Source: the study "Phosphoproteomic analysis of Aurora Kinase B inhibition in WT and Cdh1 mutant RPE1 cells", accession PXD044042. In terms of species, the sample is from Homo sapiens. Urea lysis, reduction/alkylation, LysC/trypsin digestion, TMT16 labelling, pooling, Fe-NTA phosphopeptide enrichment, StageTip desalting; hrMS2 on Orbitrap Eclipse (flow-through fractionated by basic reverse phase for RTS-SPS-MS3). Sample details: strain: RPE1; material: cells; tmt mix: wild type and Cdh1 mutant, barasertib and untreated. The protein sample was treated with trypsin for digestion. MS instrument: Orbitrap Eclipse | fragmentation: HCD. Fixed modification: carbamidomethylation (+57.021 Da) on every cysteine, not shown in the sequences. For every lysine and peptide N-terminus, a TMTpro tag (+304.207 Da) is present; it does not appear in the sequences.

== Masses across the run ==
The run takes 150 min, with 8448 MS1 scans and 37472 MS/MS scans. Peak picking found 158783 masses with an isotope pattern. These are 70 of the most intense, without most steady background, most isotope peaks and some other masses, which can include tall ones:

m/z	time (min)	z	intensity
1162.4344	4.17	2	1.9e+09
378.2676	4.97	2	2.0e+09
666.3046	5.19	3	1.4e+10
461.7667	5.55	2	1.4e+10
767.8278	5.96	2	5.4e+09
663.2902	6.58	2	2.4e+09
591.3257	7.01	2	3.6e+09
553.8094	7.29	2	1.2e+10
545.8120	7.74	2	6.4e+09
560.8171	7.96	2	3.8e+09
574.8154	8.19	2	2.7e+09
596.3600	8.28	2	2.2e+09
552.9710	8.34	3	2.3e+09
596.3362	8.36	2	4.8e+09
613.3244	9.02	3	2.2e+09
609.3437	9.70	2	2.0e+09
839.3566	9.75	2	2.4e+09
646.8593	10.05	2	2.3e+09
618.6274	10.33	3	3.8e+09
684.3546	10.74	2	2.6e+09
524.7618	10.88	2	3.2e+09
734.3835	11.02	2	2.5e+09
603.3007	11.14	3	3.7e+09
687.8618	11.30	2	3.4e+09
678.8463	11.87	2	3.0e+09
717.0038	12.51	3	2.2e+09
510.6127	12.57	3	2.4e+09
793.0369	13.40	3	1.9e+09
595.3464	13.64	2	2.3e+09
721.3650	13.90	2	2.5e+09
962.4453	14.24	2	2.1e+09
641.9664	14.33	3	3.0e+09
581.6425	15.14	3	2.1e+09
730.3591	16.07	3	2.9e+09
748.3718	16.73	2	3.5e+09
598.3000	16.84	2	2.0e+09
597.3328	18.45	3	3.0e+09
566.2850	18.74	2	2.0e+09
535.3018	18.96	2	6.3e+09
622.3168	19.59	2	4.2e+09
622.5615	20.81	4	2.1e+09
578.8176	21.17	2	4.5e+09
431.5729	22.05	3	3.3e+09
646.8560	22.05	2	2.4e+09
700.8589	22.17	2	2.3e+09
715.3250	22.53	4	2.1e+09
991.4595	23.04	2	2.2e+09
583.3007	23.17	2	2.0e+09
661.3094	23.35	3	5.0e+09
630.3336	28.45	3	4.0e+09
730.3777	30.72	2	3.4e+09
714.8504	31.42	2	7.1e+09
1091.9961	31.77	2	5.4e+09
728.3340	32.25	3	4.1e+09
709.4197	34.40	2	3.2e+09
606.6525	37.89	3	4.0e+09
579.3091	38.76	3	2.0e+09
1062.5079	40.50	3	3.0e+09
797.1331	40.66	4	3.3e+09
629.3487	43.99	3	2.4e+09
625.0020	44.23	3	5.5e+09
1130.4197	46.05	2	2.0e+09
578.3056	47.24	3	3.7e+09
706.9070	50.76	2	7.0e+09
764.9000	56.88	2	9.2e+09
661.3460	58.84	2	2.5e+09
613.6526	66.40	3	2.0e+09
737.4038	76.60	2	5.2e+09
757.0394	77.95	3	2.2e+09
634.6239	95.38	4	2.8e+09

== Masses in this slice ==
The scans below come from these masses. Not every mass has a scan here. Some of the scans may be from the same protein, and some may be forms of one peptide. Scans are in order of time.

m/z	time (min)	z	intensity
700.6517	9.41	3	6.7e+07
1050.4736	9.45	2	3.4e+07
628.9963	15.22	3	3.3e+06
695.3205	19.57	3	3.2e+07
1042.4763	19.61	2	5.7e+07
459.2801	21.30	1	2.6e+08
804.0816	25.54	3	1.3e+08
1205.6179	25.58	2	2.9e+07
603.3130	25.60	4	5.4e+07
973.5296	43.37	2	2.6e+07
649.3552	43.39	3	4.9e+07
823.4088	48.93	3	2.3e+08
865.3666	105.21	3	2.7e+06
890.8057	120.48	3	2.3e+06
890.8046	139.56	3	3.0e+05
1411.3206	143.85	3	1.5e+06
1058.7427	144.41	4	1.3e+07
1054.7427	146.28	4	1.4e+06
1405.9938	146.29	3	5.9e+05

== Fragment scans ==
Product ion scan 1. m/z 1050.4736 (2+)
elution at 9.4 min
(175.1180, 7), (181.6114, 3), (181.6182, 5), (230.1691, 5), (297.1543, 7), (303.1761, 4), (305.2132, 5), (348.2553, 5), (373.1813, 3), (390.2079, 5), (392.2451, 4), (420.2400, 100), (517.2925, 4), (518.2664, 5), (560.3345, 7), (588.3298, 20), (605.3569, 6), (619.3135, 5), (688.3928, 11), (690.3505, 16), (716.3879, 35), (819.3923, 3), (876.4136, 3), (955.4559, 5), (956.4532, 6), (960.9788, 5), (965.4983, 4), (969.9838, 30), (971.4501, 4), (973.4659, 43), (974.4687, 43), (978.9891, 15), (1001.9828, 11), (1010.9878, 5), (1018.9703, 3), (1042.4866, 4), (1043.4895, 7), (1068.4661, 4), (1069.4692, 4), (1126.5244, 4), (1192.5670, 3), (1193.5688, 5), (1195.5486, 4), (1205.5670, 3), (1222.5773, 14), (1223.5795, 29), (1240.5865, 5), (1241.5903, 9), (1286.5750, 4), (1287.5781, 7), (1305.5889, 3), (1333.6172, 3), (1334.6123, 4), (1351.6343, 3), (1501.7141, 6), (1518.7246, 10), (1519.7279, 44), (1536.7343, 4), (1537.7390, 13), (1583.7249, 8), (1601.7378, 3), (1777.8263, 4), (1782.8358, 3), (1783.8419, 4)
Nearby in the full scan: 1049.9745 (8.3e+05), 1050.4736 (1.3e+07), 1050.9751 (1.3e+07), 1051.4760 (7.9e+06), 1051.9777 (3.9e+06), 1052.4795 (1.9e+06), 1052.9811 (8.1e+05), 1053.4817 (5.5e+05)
Labelled peaks: y1 +R 175.1180, y3 +GA 303.1761, y4 +S 390.2079, y5 +Q 518.2664, y6 +T 619.3135, y7 +A 690.3505, y8 +E 819.3923, y9 +G 876.4136, y10 +P 973.4659, b1 +D 420.2400, b2 +P 517.2925, b3 +A 588.3298, b4 +Q 716.3879, y4-NH3 373.1813, y10-H2O 955.4559, y11-H3PO4 1042.4866, y13-H3PO4 1286.5750, a1 392.2451, a3 560.3345, a4 688.3928, int. PAQ 297.1543, tag ion 305.2132, y10 M+1 974.4687
Possible identities:
  DPAQPM[Oxidation]S[Phospho]PGEATQSGAR | near certain, 99%
Protein: Myb-binding protein 1A (MYBBP1A, Q9BQG0)

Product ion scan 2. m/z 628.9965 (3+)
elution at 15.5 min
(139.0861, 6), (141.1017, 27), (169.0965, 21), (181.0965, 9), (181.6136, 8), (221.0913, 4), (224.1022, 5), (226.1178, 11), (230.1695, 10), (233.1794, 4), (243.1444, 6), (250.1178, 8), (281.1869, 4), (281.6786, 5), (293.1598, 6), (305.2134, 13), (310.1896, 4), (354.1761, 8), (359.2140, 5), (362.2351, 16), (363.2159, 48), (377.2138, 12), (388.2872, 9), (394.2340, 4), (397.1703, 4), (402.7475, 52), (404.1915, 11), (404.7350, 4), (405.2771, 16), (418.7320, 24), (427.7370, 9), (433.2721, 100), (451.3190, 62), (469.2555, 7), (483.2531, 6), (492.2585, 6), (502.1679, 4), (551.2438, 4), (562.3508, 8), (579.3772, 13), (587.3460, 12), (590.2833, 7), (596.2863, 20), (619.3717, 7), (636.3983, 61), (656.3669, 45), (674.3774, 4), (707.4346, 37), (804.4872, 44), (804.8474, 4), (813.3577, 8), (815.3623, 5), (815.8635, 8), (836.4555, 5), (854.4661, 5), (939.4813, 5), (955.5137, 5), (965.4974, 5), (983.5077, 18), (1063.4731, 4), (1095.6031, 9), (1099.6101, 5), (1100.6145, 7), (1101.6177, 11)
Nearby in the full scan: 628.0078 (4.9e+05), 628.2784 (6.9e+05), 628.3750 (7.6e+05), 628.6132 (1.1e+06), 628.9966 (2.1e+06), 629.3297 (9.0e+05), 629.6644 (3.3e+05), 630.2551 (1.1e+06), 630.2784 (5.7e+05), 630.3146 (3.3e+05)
Labelled peaks: y1 +K 451.3190, y2 +Q 579.3772, y3 +G 636.3983, y4 +A 707.4346, y5 +P 804.4872, y5^2 402.7475, b1 +G 362.2351, b2 +A 433.2721, b4 +PG 587.3460, y2-NH3 562.3508, y2-NH3^2 281.6786, y3-NH3 619.3717, y3-NH3^2 310.1896, y5-NH3^2 394.2340, b5-H3PO4 656.3669, b7-H3PO4 854.4661, b8-H3PO4 983.5077, b8-H2O 1063.4731, a2 405.2771, int. AP-CO 141.1017, int. AP 169.0965, int. APG 226.1178, int. PAGQ 354.1761, tag ion 305.2134
Possible identities:
  GAPGS[Phospho]PTEPAGQK | very likely, 95%
Protein: Myb-binding protein 1A (MYBBP1A, Q9BQG0)

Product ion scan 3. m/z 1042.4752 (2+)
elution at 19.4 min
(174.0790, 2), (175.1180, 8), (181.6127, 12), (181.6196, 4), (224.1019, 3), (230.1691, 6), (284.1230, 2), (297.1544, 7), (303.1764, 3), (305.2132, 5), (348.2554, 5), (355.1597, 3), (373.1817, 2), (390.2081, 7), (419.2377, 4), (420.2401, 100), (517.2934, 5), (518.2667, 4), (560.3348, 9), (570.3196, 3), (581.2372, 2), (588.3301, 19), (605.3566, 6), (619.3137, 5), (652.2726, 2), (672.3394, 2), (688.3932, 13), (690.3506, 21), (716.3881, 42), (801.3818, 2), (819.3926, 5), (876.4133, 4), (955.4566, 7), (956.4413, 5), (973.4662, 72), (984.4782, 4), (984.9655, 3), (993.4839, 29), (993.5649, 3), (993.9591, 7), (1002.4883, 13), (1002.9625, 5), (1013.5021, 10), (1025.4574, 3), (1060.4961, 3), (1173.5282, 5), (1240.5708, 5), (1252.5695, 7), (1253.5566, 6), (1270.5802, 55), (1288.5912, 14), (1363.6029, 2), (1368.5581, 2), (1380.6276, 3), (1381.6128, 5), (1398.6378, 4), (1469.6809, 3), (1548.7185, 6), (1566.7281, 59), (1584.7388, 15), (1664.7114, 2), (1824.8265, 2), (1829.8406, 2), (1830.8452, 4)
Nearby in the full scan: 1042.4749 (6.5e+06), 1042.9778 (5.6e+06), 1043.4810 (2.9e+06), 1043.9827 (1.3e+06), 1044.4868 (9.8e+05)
Against scan 1, the neutral mass is about 16.00 Da lighter. Recurring here: scan 1's y3, y4, y5, y6, y7, y8, y9 and y10.
Labelled peaks: y1 +R 175.1180, y3 +GA 303.1764, y4 +S 390.2081, y5 +Q 518.2667, y6 +T 619.3137, y7 +A 690.3506, y8 +E 819.3926, y9 +G 876.4133, y10 +P 973.4662, y13 +PMS[Phospho] 1368.5581, y16 +PAQ 1664.7114, b1 +D 420.2401, b2 +P 517.2934, b3 +A 588.3301, b4 +Q 716.3881, y4-NH3 373.1817, y7-H2O 672.3394, y8-H2O 801.3818, y10-H2O 955.4566, y10-NH3 956.4413, y12-H3PO4 1173.5282, y13-H3PO4 1270.5802, y14-H3PO4 1398.6378, y15-H3PO4 1469.6809, y16-H3PO4 1566.7281, b3-H2O 570.3196, b7-H3PO4 1013.5021, a3 560.3348, a4 688.3932, precursor-H3PO4^2 993.4839, int. PGE 284.1230, int. PAQ 297.1544, int. PGEA 355.1597, tag ion 305.2132
Possible identities:
  DPAQPMS[Phospho]PGEATQSGAR | near certain, 99%
Protein: Myb-binding protein 1A (MYBBP1A, Q9BQG0)

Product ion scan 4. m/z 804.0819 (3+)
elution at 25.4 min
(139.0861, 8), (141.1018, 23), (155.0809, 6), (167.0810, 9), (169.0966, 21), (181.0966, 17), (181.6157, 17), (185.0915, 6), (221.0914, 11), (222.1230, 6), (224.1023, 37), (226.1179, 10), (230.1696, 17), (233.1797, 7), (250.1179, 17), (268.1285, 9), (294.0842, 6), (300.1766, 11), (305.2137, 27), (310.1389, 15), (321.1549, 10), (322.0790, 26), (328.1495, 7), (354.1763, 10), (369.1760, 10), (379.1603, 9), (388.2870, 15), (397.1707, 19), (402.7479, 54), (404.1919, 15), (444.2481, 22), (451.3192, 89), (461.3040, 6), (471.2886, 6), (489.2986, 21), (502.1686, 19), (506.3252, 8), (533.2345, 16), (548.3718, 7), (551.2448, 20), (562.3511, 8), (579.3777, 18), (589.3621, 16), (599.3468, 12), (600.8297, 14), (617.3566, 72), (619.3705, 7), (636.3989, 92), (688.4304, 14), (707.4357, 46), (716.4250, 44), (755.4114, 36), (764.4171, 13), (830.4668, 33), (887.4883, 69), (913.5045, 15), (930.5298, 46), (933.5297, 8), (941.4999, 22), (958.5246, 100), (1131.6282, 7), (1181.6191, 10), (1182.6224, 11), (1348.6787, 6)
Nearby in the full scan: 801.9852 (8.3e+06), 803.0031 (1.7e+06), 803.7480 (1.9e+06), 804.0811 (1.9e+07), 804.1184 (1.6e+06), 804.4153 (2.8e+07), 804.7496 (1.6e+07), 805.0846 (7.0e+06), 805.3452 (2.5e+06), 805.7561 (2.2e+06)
Compared with scan 2, the neutral mass is about 525.26 Da heavier. The peaks in common include that scan's y1, y2, y3, y4 and y5^2. Shifted by that mass: that scan's b1 to 887.4883 (b6 here), b2 to 958.5246 (b7 here).
Labelled peaks: y1 +K 451.3192, y2 +Q 579.3777, y3 +G 636.3989, y4 +A 707.4357, y5^2 +P 402.7479, y6 +E 933.5297, y8 +PT 1131.6282, b2 +PS 489.2986, b3 +Q 617.3566, b4 +V 716.4250, b5 +N 830.4668, b6 +G 887.4883, b7 +A 958.5246, y2-NH3 562.3511, y3-NH3 619.3705, y9-H3PO4^2 600.8297, b2-H2O 471.2886, b3-H2O 599.3468, b7-NH3 941.4999, b10-H3PO4 1181.6191, a2 461.3040, a3 589.3621, a4 688.4304, a7 930.5298, int. AP-CO 141.1018, int. PG 155.0809, int. AP 169.0966, int. GAP 226.1179, int. PTE-H2O 310.1389, int. PGS[Phospho] 322.0790, int. PTE 328.1495, int. PAGQ 354.1763, tag ion 305.2137, b10-H3PO4 M+1 1182.6224
Possible identities:
  PSQVNGAPGS[Phospho]PTEPAGQK | near certain, 98%
Protein: Myb-binding protein 1A (MYBBP1A, Q9BQG0)

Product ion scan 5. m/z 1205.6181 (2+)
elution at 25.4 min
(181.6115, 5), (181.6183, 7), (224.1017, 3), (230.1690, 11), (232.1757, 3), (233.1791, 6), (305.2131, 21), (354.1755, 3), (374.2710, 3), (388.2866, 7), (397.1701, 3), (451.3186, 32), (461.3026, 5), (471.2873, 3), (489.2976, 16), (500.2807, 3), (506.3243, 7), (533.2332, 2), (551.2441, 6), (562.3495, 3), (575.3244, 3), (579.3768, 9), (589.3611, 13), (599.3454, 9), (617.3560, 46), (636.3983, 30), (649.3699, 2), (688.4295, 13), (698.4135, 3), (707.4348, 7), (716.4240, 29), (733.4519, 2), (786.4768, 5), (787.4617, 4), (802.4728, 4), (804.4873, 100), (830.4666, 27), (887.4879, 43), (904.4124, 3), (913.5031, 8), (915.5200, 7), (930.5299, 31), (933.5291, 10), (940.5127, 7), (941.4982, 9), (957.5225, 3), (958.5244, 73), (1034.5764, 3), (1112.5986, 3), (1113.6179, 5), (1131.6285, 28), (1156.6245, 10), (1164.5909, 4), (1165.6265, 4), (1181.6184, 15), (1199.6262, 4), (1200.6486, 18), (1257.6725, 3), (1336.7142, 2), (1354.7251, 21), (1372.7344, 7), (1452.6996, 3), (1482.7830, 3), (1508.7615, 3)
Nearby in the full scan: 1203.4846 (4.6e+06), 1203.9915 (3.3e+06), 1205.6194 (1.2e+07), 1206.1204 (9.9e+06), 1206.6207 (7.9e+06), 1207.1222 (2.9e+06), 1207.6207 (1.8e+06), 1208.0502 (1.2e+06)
The same neutral mass as scan 4, at another charge and at about the same time. Recurring here: that scan's b6, b7, y1, y2, y3, y4, y6 and y8.
Labelled peaks: y1 +K 451.3186, y2 +Q 579.3768, y3 +G 636.3983, y4 +A 707.4348, y5 +P 804.4873, y6 +E 933.5291, y7 +T 1034.5764, y8 +P 1131.6285, y11 +PGS[Phospho] 1452.6996, b2 +PS 489.2976, b3 +Q 617.3560, b4 +V 716.4240, b5 +N 830.4666, b6 +G 887.4879, b7 +A 958.5244, b9 +PG 1112.5986, y2-NH3 562.3495, y5-NH3 787.4617, y6-H2O 915.5200, y8-H2O 1113.6179, y9-H3PO4 1200.6486, y10-H3PO4 1257.6725, y11-H3PO4 1354.7251, y13-H3PO4 1482.7830, b2-H2O 471.2873, b3-H2O 599.3454, b4-H2O 698.4135, b7-H2O 940.5127, b7-NH3 941.4982, b10-H3PO4 1181.6184, b13-H3PO4 1508.7615, a1 374.2710, a2 461.3026, a3 589.3611, a4 688.4295, a5 802.4728, a7 930.5299, precursor-H3PO4^2 1156.6245, int. PAGQ 354.1755, tag ion 305.2131
Possible identities:
  PSQVNGAPGS[Phospho]PTEPAGQK | near certain, 98%
Protein: Myb-binding protein 1A (MYBBP1A, Q9BQG0)

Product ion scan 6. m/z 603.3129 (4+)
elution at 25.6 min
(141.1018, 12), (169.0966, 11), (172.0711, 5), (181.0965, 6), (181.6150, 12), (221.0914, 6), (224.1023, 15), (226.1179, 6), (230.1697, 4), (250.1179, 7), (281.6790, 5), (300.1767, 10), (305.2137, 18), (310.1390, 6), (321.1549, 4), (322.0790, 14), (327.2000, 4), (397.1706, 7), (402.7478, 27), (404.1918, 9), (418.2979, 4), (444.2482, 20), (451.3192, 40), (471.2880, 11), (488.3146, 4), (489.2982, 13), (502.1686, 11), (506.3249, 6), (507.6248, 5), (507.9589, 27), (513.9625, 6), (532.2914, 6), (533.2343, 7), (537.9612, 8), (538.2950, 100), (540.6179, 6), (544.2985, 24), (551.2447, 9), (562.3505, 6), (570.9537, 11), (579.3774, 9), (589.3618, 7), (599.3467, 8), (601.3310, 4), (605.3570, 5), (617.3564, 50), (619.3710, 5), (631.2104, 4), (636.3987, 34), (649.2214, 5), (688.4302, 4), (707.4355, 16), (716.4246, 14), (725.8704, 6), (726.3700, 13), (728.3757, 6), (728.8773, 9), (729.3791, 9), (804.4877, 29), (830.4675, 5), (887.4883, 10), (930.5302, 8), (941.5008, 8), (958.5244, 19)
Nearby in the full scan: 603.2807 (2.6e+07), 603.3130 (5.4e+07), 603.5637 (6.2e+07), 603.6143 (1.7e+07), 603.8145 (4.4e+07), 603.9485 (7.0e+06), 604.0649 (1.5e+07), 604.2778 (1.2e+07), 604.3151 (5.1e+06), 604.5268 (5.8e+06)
Same neutral mass as scan 5, at another charge and at about the same time. The peaks in common include scan 5's b5, b6, b7, y1, y2, y3, y4 and y5.
Labelled peaks: y1 +K 451.3192, y2 +Q 579.3774, y3 +G 636.3987, y4 +A 707.4355, y5 +P 804.4877, y5^2 402.7478, b2 +PS 489.2982, b3 +Q 617.3564, b4 +V 716.4246, b5 +N 830.4675, b6 +G 887.4883, b7 +A 958.5244, y2-NH3 562.3505, y2-NH3^2 281.6790, y3-NH3 619.3710, b2-H2O 471.2880, b3-H2O 599.3467, b7-NH3 941.5008, a3 589.3618, a4 688.4302, a7 930.5302, int. GAP 226.1179, int. PGS[Phospho] 322.0790, int. PGS[Phospho]PTE 649.2214, tag ion 305.2137
Possible identities:
  PSQVNGAPGS[Phospho]PTEPAGQK | very likely, 90%
  PSQVNGAPGSPT[Phospho]EPAGQK | long shot, 10%
Positional isomers that this scan does not fully resolve.
Protein: Myb-binding protein 1A (MYBBP1A, Q9BQG0)

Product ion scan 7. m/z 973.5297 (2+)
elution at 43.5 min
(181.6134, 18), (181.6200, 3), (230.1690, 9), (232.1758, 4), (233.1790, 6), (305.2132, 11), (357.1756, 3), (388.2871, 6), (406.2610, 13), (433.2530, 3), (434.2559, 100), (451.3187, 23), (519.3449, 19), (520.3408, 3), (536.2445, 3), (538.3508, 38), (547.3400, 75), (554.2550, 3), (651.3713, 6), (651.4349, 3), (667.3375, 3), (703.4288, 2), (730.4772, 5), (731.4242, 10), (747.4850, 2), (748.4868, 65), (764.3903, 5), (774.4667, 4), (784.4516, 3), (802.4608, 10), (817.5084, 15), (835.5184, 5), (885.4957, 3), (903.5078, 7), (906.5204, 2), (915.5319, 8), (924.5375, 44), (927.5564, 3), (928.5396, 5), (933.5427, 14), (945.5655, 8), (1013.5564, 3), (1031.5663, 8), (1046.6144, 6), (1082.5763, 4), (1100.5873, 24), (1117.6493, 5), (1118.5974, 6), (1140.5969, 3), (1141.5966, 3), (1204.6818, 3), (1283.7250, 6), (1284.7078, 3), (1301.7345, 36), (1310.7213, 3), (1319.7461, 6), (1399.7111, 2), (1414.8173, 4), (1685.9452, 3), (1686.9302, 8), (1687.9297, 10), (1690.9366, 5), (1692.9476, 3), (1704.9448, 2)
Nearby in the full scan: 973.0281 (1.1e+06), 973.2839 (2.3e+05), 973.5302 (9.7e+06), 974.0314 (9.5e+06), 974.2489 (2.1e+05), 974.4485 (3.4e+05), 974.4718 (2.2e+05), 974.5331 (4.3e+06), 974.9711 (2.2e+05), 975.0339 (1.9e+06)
Labelled peaks: y1 +K 451.3187, y2 +S 538.3508, y3 +I 651.4349, y4 +P 748.4868, y10 1399.7111, b1 +E 434.2559, b2 +I 547.3400, b4 +PS 731.4242, b5 +A 802.4608, b6 +T 903.5078, b7 +Q 1031.5663, y2-H2O 520.3408, y4-H2O 730.4772, y5-H3PO4 817.5084, y6-H3PO4 945.5655, y7-H3PO4 1046.6144, y8-H3PO4 1117.6493, y9-H3PO4 1204.6818, y10-H3PO4 1301.7345, y10-H3PO4^2 651.3713, y11-H3PO4 1414.8173, b5-H2O 784.4516, b6-H2O 885.4957, b7-H2O 1013.5564, b8-H3PO4 1100.5873, b10-H3PO4 1310.7213, a1 406.2610, a2 519.3449, a4 703.4288, a5 774.4667, precursor-H3PO4^2 924.5375, int. PSAT 357.1756, tag ion 305.2132
Possible identities:
  EIPSATQS[Phospho]PISK | near certain, 99%
Protein: Myb-binding protein 1A (MYBBP1A, Q9BQG0)

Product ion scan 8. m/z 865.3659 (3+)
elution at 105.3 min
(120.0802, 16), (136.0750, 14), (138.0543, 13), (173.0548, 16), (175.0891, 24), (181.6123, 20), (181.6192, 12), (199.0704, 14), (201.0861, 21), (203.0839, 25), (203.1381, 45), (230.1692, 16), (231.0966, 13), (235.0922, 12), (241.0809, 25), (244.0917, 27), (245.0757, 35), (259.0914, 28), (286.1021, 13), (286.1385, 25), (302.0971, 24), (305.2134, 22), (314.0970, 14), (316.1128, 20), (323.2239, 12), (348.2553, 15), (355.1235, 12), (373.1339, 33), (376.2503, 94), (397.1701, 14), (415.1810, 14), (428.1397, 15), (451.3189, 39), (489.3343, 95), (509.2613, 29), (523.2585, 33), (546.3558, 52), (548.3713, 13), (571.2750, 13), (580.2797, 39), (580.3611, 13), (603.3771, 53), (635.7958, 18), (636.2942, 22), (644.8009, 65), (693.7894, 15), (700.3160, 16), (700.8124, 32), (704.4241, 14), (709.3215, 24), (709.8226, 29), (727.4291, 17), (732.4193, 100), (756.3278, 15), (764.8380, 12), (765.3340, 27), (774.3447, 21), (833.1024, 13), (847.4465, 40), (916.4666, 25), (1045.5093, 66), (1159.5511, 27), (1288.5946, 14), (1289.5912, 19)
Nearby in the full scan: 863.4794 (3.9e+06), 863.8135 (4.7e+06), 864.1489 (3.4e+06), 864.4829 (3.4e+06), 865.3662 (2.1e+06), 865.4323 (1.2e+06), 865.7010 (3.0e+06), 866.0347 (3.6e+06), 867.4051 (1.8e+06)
Labelled peaks: y2 +AL 203.1381, b1 +A 376.2503, b2 +L 489.3343, b3 +G 546.3558, b4 +G 603.3771, b5 +E 732.4193, b6 +D 847.4465, b7-H3PO4 916.4666, b8-H3PO4 1045.5093, b9-H3PO4 1159.5511, b10-H3PO4 1288.5946, a1 348.2553, a5 704.4241, int. GGE 244.0917, int. LGD 286.1385, int. GED 302.0971, int. DEA 316.1128, int. ENE-H2O 355.1235, int. ENE 373.1339, int. ELGD 415.1810, tag ion 305.2134, b10-H3PO4 M+1 1289.5912
Possible identities:
  ALGGEDS[Phospho]ENEEELGDEAMMAL | near certain, 99%
Protein: Myb-binding protein 1A (MYBBP1A, Q9BQG0)

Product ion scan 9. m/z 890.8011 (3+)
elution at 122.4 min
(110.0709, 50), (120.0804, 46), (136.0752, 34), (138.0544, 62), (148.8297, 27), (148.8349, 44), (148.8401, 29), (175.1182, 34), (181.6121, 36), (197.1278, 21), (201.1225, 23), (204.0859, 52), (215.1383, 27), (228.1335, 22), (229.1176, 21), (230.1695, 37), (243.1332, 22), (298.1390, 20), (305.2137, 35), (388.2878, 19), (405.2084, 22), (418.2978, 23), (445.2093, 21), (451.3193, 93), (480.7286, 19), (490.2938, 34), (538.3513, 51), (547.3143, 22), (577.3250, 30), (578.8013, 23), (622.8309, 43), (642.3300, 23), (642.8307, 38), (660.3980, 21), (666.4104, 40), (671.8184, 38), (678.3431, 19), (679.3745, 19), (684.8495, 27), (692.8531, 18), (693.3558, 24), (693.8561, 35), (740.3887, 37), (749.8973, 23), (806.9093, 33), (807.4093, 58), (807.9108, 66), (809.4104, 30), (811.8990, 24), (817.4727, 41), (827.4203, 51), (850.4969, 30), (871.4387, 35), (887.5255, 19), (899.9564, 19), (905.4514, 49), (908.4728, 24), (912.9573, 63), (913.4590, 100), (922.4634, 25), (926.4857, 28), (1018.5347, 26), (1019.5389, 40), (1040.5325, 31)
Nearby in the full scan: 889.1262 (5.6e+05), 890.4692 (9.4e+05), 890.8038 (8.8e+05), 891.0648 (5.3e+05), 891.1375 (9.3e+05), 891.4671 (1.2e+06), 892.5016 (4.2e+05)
Labelled peaks: b6 1019.5389, b7^2 +H 578.8013, b8^2 +Q 642.8307, b9^2 +T 693.3558, b10^2 +L 749.8973, b11^2 +D 807.4093, b12^2 +Q 871.4387, b13-H2O^2 912.9573, b13-NH3^2 913.4590, immonium H 110.0709, b9^2 M+1 693.8561, b11^2 M+1 807.9108
Possible identities:
  EEN[Deamidated]VEIHQTLDQTLLELNNL | long shot, 35%
  other | likely, 65%
Protein: Isoform 2 of Tropomyosin beta chain (TPM2, P07951-2) (or a close relative), if the peptide is right

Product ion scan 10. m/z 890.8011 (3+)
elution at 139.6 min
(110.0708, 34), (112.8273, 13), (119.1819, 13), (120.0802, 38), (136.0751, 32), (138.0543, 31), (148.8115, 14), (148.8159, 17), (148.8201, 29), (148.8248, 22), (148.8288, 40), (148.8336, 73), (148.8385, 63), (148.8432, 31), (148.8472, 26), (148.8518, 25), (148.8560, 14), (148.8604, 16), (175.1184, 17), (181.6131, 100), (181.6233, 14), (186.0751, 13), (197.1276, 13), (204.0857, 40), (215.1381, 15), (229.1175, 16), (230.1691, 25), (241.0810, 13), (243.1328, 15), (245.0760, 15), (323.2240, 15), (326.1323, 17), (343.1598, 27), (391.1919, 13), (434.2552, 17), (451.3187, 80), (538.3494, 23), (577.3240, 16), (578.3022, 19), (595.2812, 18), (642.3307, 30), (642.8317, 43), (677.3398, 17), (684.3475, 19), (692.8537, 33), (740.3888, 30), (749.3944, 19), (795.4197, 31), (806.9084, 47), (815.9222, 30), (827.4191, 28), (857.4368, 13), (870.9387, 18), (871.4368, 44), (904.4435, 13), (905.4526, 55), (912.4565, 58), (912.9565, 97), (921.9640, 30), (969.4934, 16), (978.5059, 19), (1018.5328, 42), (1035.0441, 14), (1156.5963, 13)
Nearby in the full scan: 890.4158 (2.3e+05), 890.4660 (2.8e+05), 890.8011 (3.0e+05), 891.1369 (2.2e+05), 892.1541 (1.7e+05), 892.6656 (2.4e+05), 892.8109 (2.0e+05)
Labelled peaks: b1 +E 434.2552, b3 +EN 677.3398, b5 +VE 905.4526, b6 +I 1018.5328, b7^2 +H 578.3022, b8^2 +Q 642.3307, b9^2 +T 692.8537, b10^2 +L 749.3944, b11^2 +D 806.9084, b12^2 +Q[Deamidated] 871.4368, b13^2 +T 921.9640, b14^2 +L 978.5059, b15^2 +L 1035.0441, y2-NH3 229.1175, y3-NH3 343.1598, b9-NH3^2 684.3475, b10-H2O^2 740.3888, b13-H2O^2 912.9565, b14-H2O^2 969.4934, immonium H 110.0708, b8^2 M+1 642.8317
Possible identities:
  EENVEIHQTLDQ[Deamidated]TLLELNNL | very likely, 85%
  EENVEIHQTLDQTLLELNNL with an M+1 precursor | long shot, 5%
The 1 Da shift has two readings: isotope or deamidation.
Protein: Isoform 2 of Tropomyosin beta chain (TPM2, P07951-2) (or a close relative)

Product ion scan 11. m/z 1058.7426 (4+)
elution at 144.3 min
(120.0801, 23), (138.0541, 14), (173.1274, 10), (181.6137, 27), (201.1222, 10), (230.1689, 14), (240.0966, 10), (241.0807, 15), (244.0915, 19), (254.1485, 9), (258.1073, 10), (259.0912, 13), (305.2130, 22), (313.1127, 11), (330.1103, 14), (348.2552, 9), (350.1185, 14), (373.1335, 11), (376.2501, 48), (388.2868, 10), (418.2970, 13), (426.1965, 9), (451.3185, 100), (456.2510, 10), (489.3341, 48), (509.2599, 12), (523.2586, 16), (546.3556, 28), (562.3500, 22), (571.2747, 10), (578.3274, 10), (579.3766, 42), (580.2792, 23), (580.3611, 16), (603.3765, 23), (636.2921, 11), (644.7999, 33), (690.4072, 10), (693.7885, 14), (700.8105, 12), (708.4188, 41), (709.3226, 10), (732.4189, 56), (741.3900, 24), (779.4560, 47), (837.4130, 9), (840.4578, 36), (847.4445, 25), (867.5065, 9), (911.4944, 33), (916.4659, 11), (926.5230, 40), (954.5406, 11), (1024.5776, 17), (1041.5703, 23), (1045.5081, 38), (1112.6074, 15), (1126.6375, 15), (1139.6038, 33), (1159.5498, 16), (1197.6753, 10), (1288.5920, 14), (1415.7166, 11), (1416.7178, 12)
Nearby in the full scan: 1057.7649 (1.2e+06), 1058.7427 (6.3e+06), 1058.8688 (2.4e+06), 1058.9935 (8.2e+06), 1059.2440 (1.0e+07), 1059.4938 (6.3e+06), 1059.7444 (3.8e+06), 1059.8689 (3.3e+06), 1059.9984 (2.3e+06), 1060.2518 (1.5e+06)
Labelled peaks: y1 +K 451.3185, y2 +Q 579.3766, y3 +E 708.4188, y4 +A 779.4560, y5 +F 926.5230, y7 +SL 1126.6375, y8 +A 1197.6753, b1 +A 376.2501, b2 +L 489.3341, b3 +G 546.3556, b4 +G 603.3765, b5 +E 732.4189, b6 +D 847.4445, y2-NH3 562.3500, y3-H2O 690.4072, b7-H3PO4 916.4659, b8-H3PO4 1045.5081, b9-H3PO4 1159.5498, b10-H3PO4 1288.5920, a1 348.2552, int. SL-CO 173.1274, int. SL 201.1222, int. EQ-H2O 240.0966, int. EE-H2O 241.0807, int. EN 244.0915, int. EQ 258.1073, int. EE 259.0912, int. AM[Oxidation]M 350.1185, int. ENE 373.1335, immonium F 120.0801, tag ion 305.2130
Possible identities:
  ALGGEDS[Phospho]ENEEELGDEAM[Oxidation]MALDQSLASLFAEQK | toss-up, 50%
  ALGGEDS[Phospho]ENEEELGDEAMM[Oxidation]ALDQSLASLFAEQK | toss-up, 50%
Positional isomers that this scan does not fully resolve.
Protein: Myb-binding protein 1A (MYBBP1A, Q9BQG0)

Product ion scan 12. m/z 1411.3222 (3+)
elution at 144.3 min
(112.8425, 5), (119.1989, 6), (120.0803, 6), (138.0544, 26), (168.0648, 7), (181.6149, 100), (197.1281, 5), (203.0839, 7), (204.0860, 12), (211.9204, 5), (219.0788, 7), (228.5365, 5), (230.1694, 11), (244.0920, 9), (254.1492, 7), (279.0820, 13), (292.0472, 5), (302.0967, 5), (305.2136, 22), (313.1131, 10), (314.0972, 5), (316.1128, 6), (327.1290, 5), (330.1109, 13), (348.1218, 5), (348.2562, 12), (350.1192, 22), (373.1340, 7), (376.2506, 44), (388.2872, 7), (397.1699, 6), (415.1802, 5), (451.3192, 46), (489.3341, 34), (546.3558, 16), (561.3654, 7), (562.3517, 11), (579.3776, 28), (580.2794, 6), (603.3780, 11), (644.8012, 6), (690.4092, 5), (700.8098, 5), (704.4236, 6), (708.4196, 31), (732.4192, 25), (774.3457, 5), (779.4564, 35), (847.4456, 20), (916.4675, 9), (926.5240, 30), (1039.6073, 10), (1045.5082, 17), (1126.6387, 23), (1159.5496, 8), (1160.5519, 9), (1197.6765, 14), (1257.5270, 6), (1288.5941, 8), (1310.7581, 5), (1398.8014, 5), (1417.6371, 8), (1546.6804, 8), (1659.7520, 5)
Labelled peaks: y1 +K 451.3192, y2 +Q 579.3776, y3 +E 708.4196, y4 +A 779.4564, y5 +F 926.5240, y6 +L 1039.6073, y7 +S 1126.6387, y8 +A 1197.6765, y9 +L 1310.7581, b1 +A 376.2506, b2 +L 489.3341, b3 +G 546.3558, b4 +G 603.3780, b5 +E 732.4192, b6 +D 847.4456, b9 +S[Phospho]EN 1257.5270, y2-H2O 561.3654, y2-NH3 562.3517, y3-H2O 690.4092, b7-H3PO4 916.4675, b8-H3PO4 1045.5082, b9-H3PO4 1159.5496, b10-H3PO4 1288.5941, b11-H3PO4 1417.6371, b12-H3PO4 1546.6804, b13-H3PO4 1659.7520, a1 348.2562, a5 704.4236, int. MA 203.0839, int. AM[Oxidation] 219.0788, int. EN 244.0920, int. M[Oxidation]M 279.0820, int. GED 302.0967, int. DEA 316.1128, int. EAM[Oxidation]-H2O 330.1109, int. EAM[Oxidation] 348.1218, int. AM[Oxidation]M 350.1192, int. ENE 373.1340, int. ELGD 415.1802, immonium F 120.0803, tag ion 305.2136, b9-H3PO4 M+1 1160.5519
Possible identities:
  ALGGEDS[Phospho]ENEEELGDEAM[Oxidation]MALDQSLASLFAEQK | toss-up, 50%
  ALGGEDS[Phospho]ENEEELGDEAMM[Oxidation]ALDQSLASLFAEQK | toss-up, 50%
Positional isomers that this scan does not fully resolve.
Protein: Myb-binding protein 1A (MYBBP1A, Q9BQG0)

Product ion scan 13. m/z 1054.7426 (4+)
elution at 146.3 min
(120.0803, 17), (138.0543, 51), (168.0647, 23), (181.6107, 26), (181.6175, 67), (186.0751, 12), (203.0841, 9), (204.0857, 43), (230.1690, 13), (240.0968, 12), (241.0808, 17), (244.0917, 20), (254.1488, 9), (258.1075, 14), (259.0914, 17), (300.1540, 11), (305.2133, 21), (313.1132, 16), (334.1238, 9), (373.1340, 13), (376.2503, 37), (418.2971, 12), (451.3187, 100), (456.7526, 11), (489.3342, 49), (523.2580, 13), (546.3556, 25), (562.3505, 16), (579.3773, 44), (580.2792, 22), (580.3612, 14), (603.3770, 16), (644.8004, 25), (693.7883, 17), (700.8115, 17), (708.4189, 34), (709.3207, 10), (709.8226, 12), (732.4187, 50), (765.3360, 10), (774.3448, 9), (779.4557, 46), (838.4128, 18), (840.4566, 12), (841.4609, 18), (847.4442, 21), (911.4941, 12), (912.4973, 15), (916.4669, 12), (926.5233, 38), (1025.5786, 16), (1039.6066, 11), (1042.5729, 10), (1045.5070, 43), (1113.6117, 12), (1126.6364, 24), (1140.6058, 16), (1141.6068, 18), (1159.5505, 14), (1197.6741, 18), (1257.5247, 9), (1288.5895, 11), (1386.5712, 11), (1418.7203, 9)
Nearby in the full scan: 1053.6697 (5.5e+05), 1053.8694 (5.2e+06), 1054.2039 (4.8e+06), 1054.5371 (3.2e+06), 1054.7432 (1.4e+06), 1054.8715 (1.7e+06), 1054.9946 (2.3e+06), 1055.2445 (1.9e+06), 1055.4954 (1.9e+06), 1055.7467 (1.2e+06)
Compared with scan 8, this peptide measures about 1621.87 Da heavier. The peaks in common include scan 8's b1, b2, b3, b4, b5 and b6.
Labelled peaks: y1 +K 451.3187, y2 +Q 579.3773, y3 +E 708.4189, y4 +A 779.4557, y5 +F 926.5233, y6 +L 1039.6066, y7 +S 1126.6364, y8 +A 1197.6741, b1 +A 376.2503, b2 +L 489.3342, b3 +G 546.3556, b4 +G 603.3770, b5 +E 732.4187, b6 +D 847.4442, b9 +S[Phospho]EN 1257.5247, b10 +E 1386.5712, y2-NH3 562.3505, b7-H3PO4 916.4669, b8-H3PO4 1045.5070, b9-H3PO4 1159.5505, b10-H3PO4 1288.5895, int. AM 203.0841, int. EQ-H2O 240.0968, int. EE-H2O 241.0808, int. EN 244.0917, int. EQ 258.1075, int. EE 259.0914, int. ELG 300.1540, int. AMM 334.1238, int. ENE 373.1340, immonium F 120.0803, tag ion 305.2133
Possible identities:
  ALGGEDS[Phospho]ENEEELGDEAMMALDQSLASLFAEQK | near certain, 99%
Protein: Myb-binding protein 1A (MYBBP1A, Q9BQG0)

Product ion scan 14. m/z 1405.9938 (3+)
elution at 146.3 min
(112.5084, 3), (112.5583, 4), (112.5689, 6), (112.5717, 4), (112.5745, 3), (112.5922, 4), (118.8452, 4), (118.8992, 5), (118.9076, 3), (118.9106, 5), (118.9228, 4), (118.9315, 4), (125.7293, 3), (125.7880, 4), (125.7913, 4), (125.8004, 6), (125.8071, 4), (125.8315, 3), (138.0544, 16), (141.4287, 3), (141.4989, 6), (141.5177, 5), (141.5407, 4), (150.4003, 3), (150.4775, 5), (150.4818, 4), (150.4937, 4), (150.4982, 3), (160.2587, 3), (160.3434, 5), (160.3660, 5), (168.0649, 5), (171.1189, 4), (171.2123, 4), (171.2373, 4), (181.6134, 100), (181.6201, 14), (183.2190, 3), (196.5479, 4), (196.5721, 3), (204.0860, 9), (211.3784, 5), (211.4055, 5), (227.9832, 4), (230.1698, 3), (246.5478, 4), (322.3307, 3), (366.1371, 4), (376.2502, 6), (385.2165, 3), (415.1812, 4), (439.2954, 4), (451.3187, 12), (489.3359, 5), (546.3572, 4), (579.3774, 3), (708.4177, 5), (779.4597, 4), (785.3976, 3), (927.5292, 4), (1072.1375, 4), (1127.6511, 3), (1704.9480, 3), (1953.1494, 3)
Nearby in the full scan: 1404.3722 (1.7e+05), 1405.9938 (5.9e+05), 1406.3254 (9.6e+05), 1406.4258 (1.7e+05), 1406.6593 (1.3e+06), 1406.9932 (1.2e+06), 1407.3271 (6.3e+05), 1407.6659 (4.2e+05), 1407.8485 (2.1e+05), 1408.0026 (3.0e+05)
Labelled peaks: y1 +K 451.3187, y2 +Q 579.3774, y3 +E 708.4177, y4 +A 779.4597, b1 +A 376.2502, b2 +L 489.3359, b3 +G 546.3572
Possible identities:
  ALGGEDSENEEELGDEAMMALDQSLAS[Phospho]LFAEQK | long shot, 35%
  ALGGEDSENEEELGDEAMMALDQS[Phospho]LASLFAEQK | long shot, 15%
  ALGGEDS[Phospho]ENEEELGDEAMMALDQSLASLFAEQK | long shot, 5%
  other | toss-up, 45%
Positional isomers that this scan does not fully resolve.
Protein: Myb-binding protein 1A (MYBBP1A, Q9BQG0), if the peptide is right

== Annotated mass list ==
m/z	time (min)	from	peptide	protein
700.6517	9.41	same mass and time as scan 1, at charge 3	DPAQPM[Oxidation]S[Phospho]PGEATQSGAR	MYBBP1A
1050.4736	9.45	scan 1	DPAQPM[Oxidation]S[Phospho]PGEATQSGAR	MYBBP1A
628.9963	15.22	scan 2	GAPGS[Phospho]PTEPAGQK	MYBBP1A
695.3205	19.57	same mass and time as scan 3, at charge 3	DPAQPMS[Phospho]PGEATQSGAR	MYBBP1A
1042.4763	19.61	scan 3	DPAQPMS[Phospho]PGEATQSGAR	MYBBP1A
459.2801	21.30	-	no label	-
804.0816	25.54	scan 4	PSQVNGAPGS[Phospho]PTEPAGQK	MYBBP1A
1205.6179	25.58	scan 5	PSQVNGAPGS[Phospho]PTEPAGQK	MYBBP1A
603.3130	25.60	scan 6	PSQVNGAPGS[Phospho]PTEPAGQK (site uncertain)	MYBBP1A
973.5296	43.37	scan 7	EIPSATQS[Phospho]PISK	MYBBP1A
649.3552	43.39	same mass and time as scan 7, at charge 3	EIPSATQS[Phospho]PISK	MYBBP1A
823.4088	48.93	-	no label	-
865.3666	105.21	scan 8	ALGGEDS[Phospho]ENEEELGDEAMMAL	MYBBP1A
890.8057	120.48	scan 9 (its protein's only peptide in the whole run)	EEN[Deamidated]VEIHQTLDQTLLELNNL (only a guess)	TPM2 (or a close relative), if the peptide is right (rests on one peptide)
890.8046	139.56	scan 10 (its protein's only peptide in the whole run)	EENVEIHQTLDQ[Deamidated]TLLELNNL	TPM2 (or a close relative) (rests on one peptide)
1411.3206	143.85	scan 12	ALGGEDS[Phospho]ENEEELGDEAM[Oxidation]MALDQSLASLFAEQK (site uncertain)	MYBBP1A
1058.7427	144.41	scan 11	ALGGEDS[Phospho]ENEEELGDEAM[Oxidation]MALDQSLASLFAEQK (site uncertain)	MYBBP1A
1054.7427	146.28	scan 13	ALGGEDS[Phospho]ENEEELGDEAMMALDQSLASLFAEQK	MYBBP1A
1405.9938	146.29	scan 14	ALGGEDSENEEELGDEAMMALDQSLAS[Phospho]LFAEQK (only a guess)	MYBBP1A, if the peptide is right

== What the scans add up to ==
- Scans 1, 2, 3, 4, 5, 6, 7, 8, 11, 12 and 13: 6 peptides of Myb-binding protein 1A (MYBBP1A, Q9BQG0). These scans cover residues 5-21, 769-801, 1156-1167 and 1258-1275 of its 1328 residues. Scan 14 may belong here too.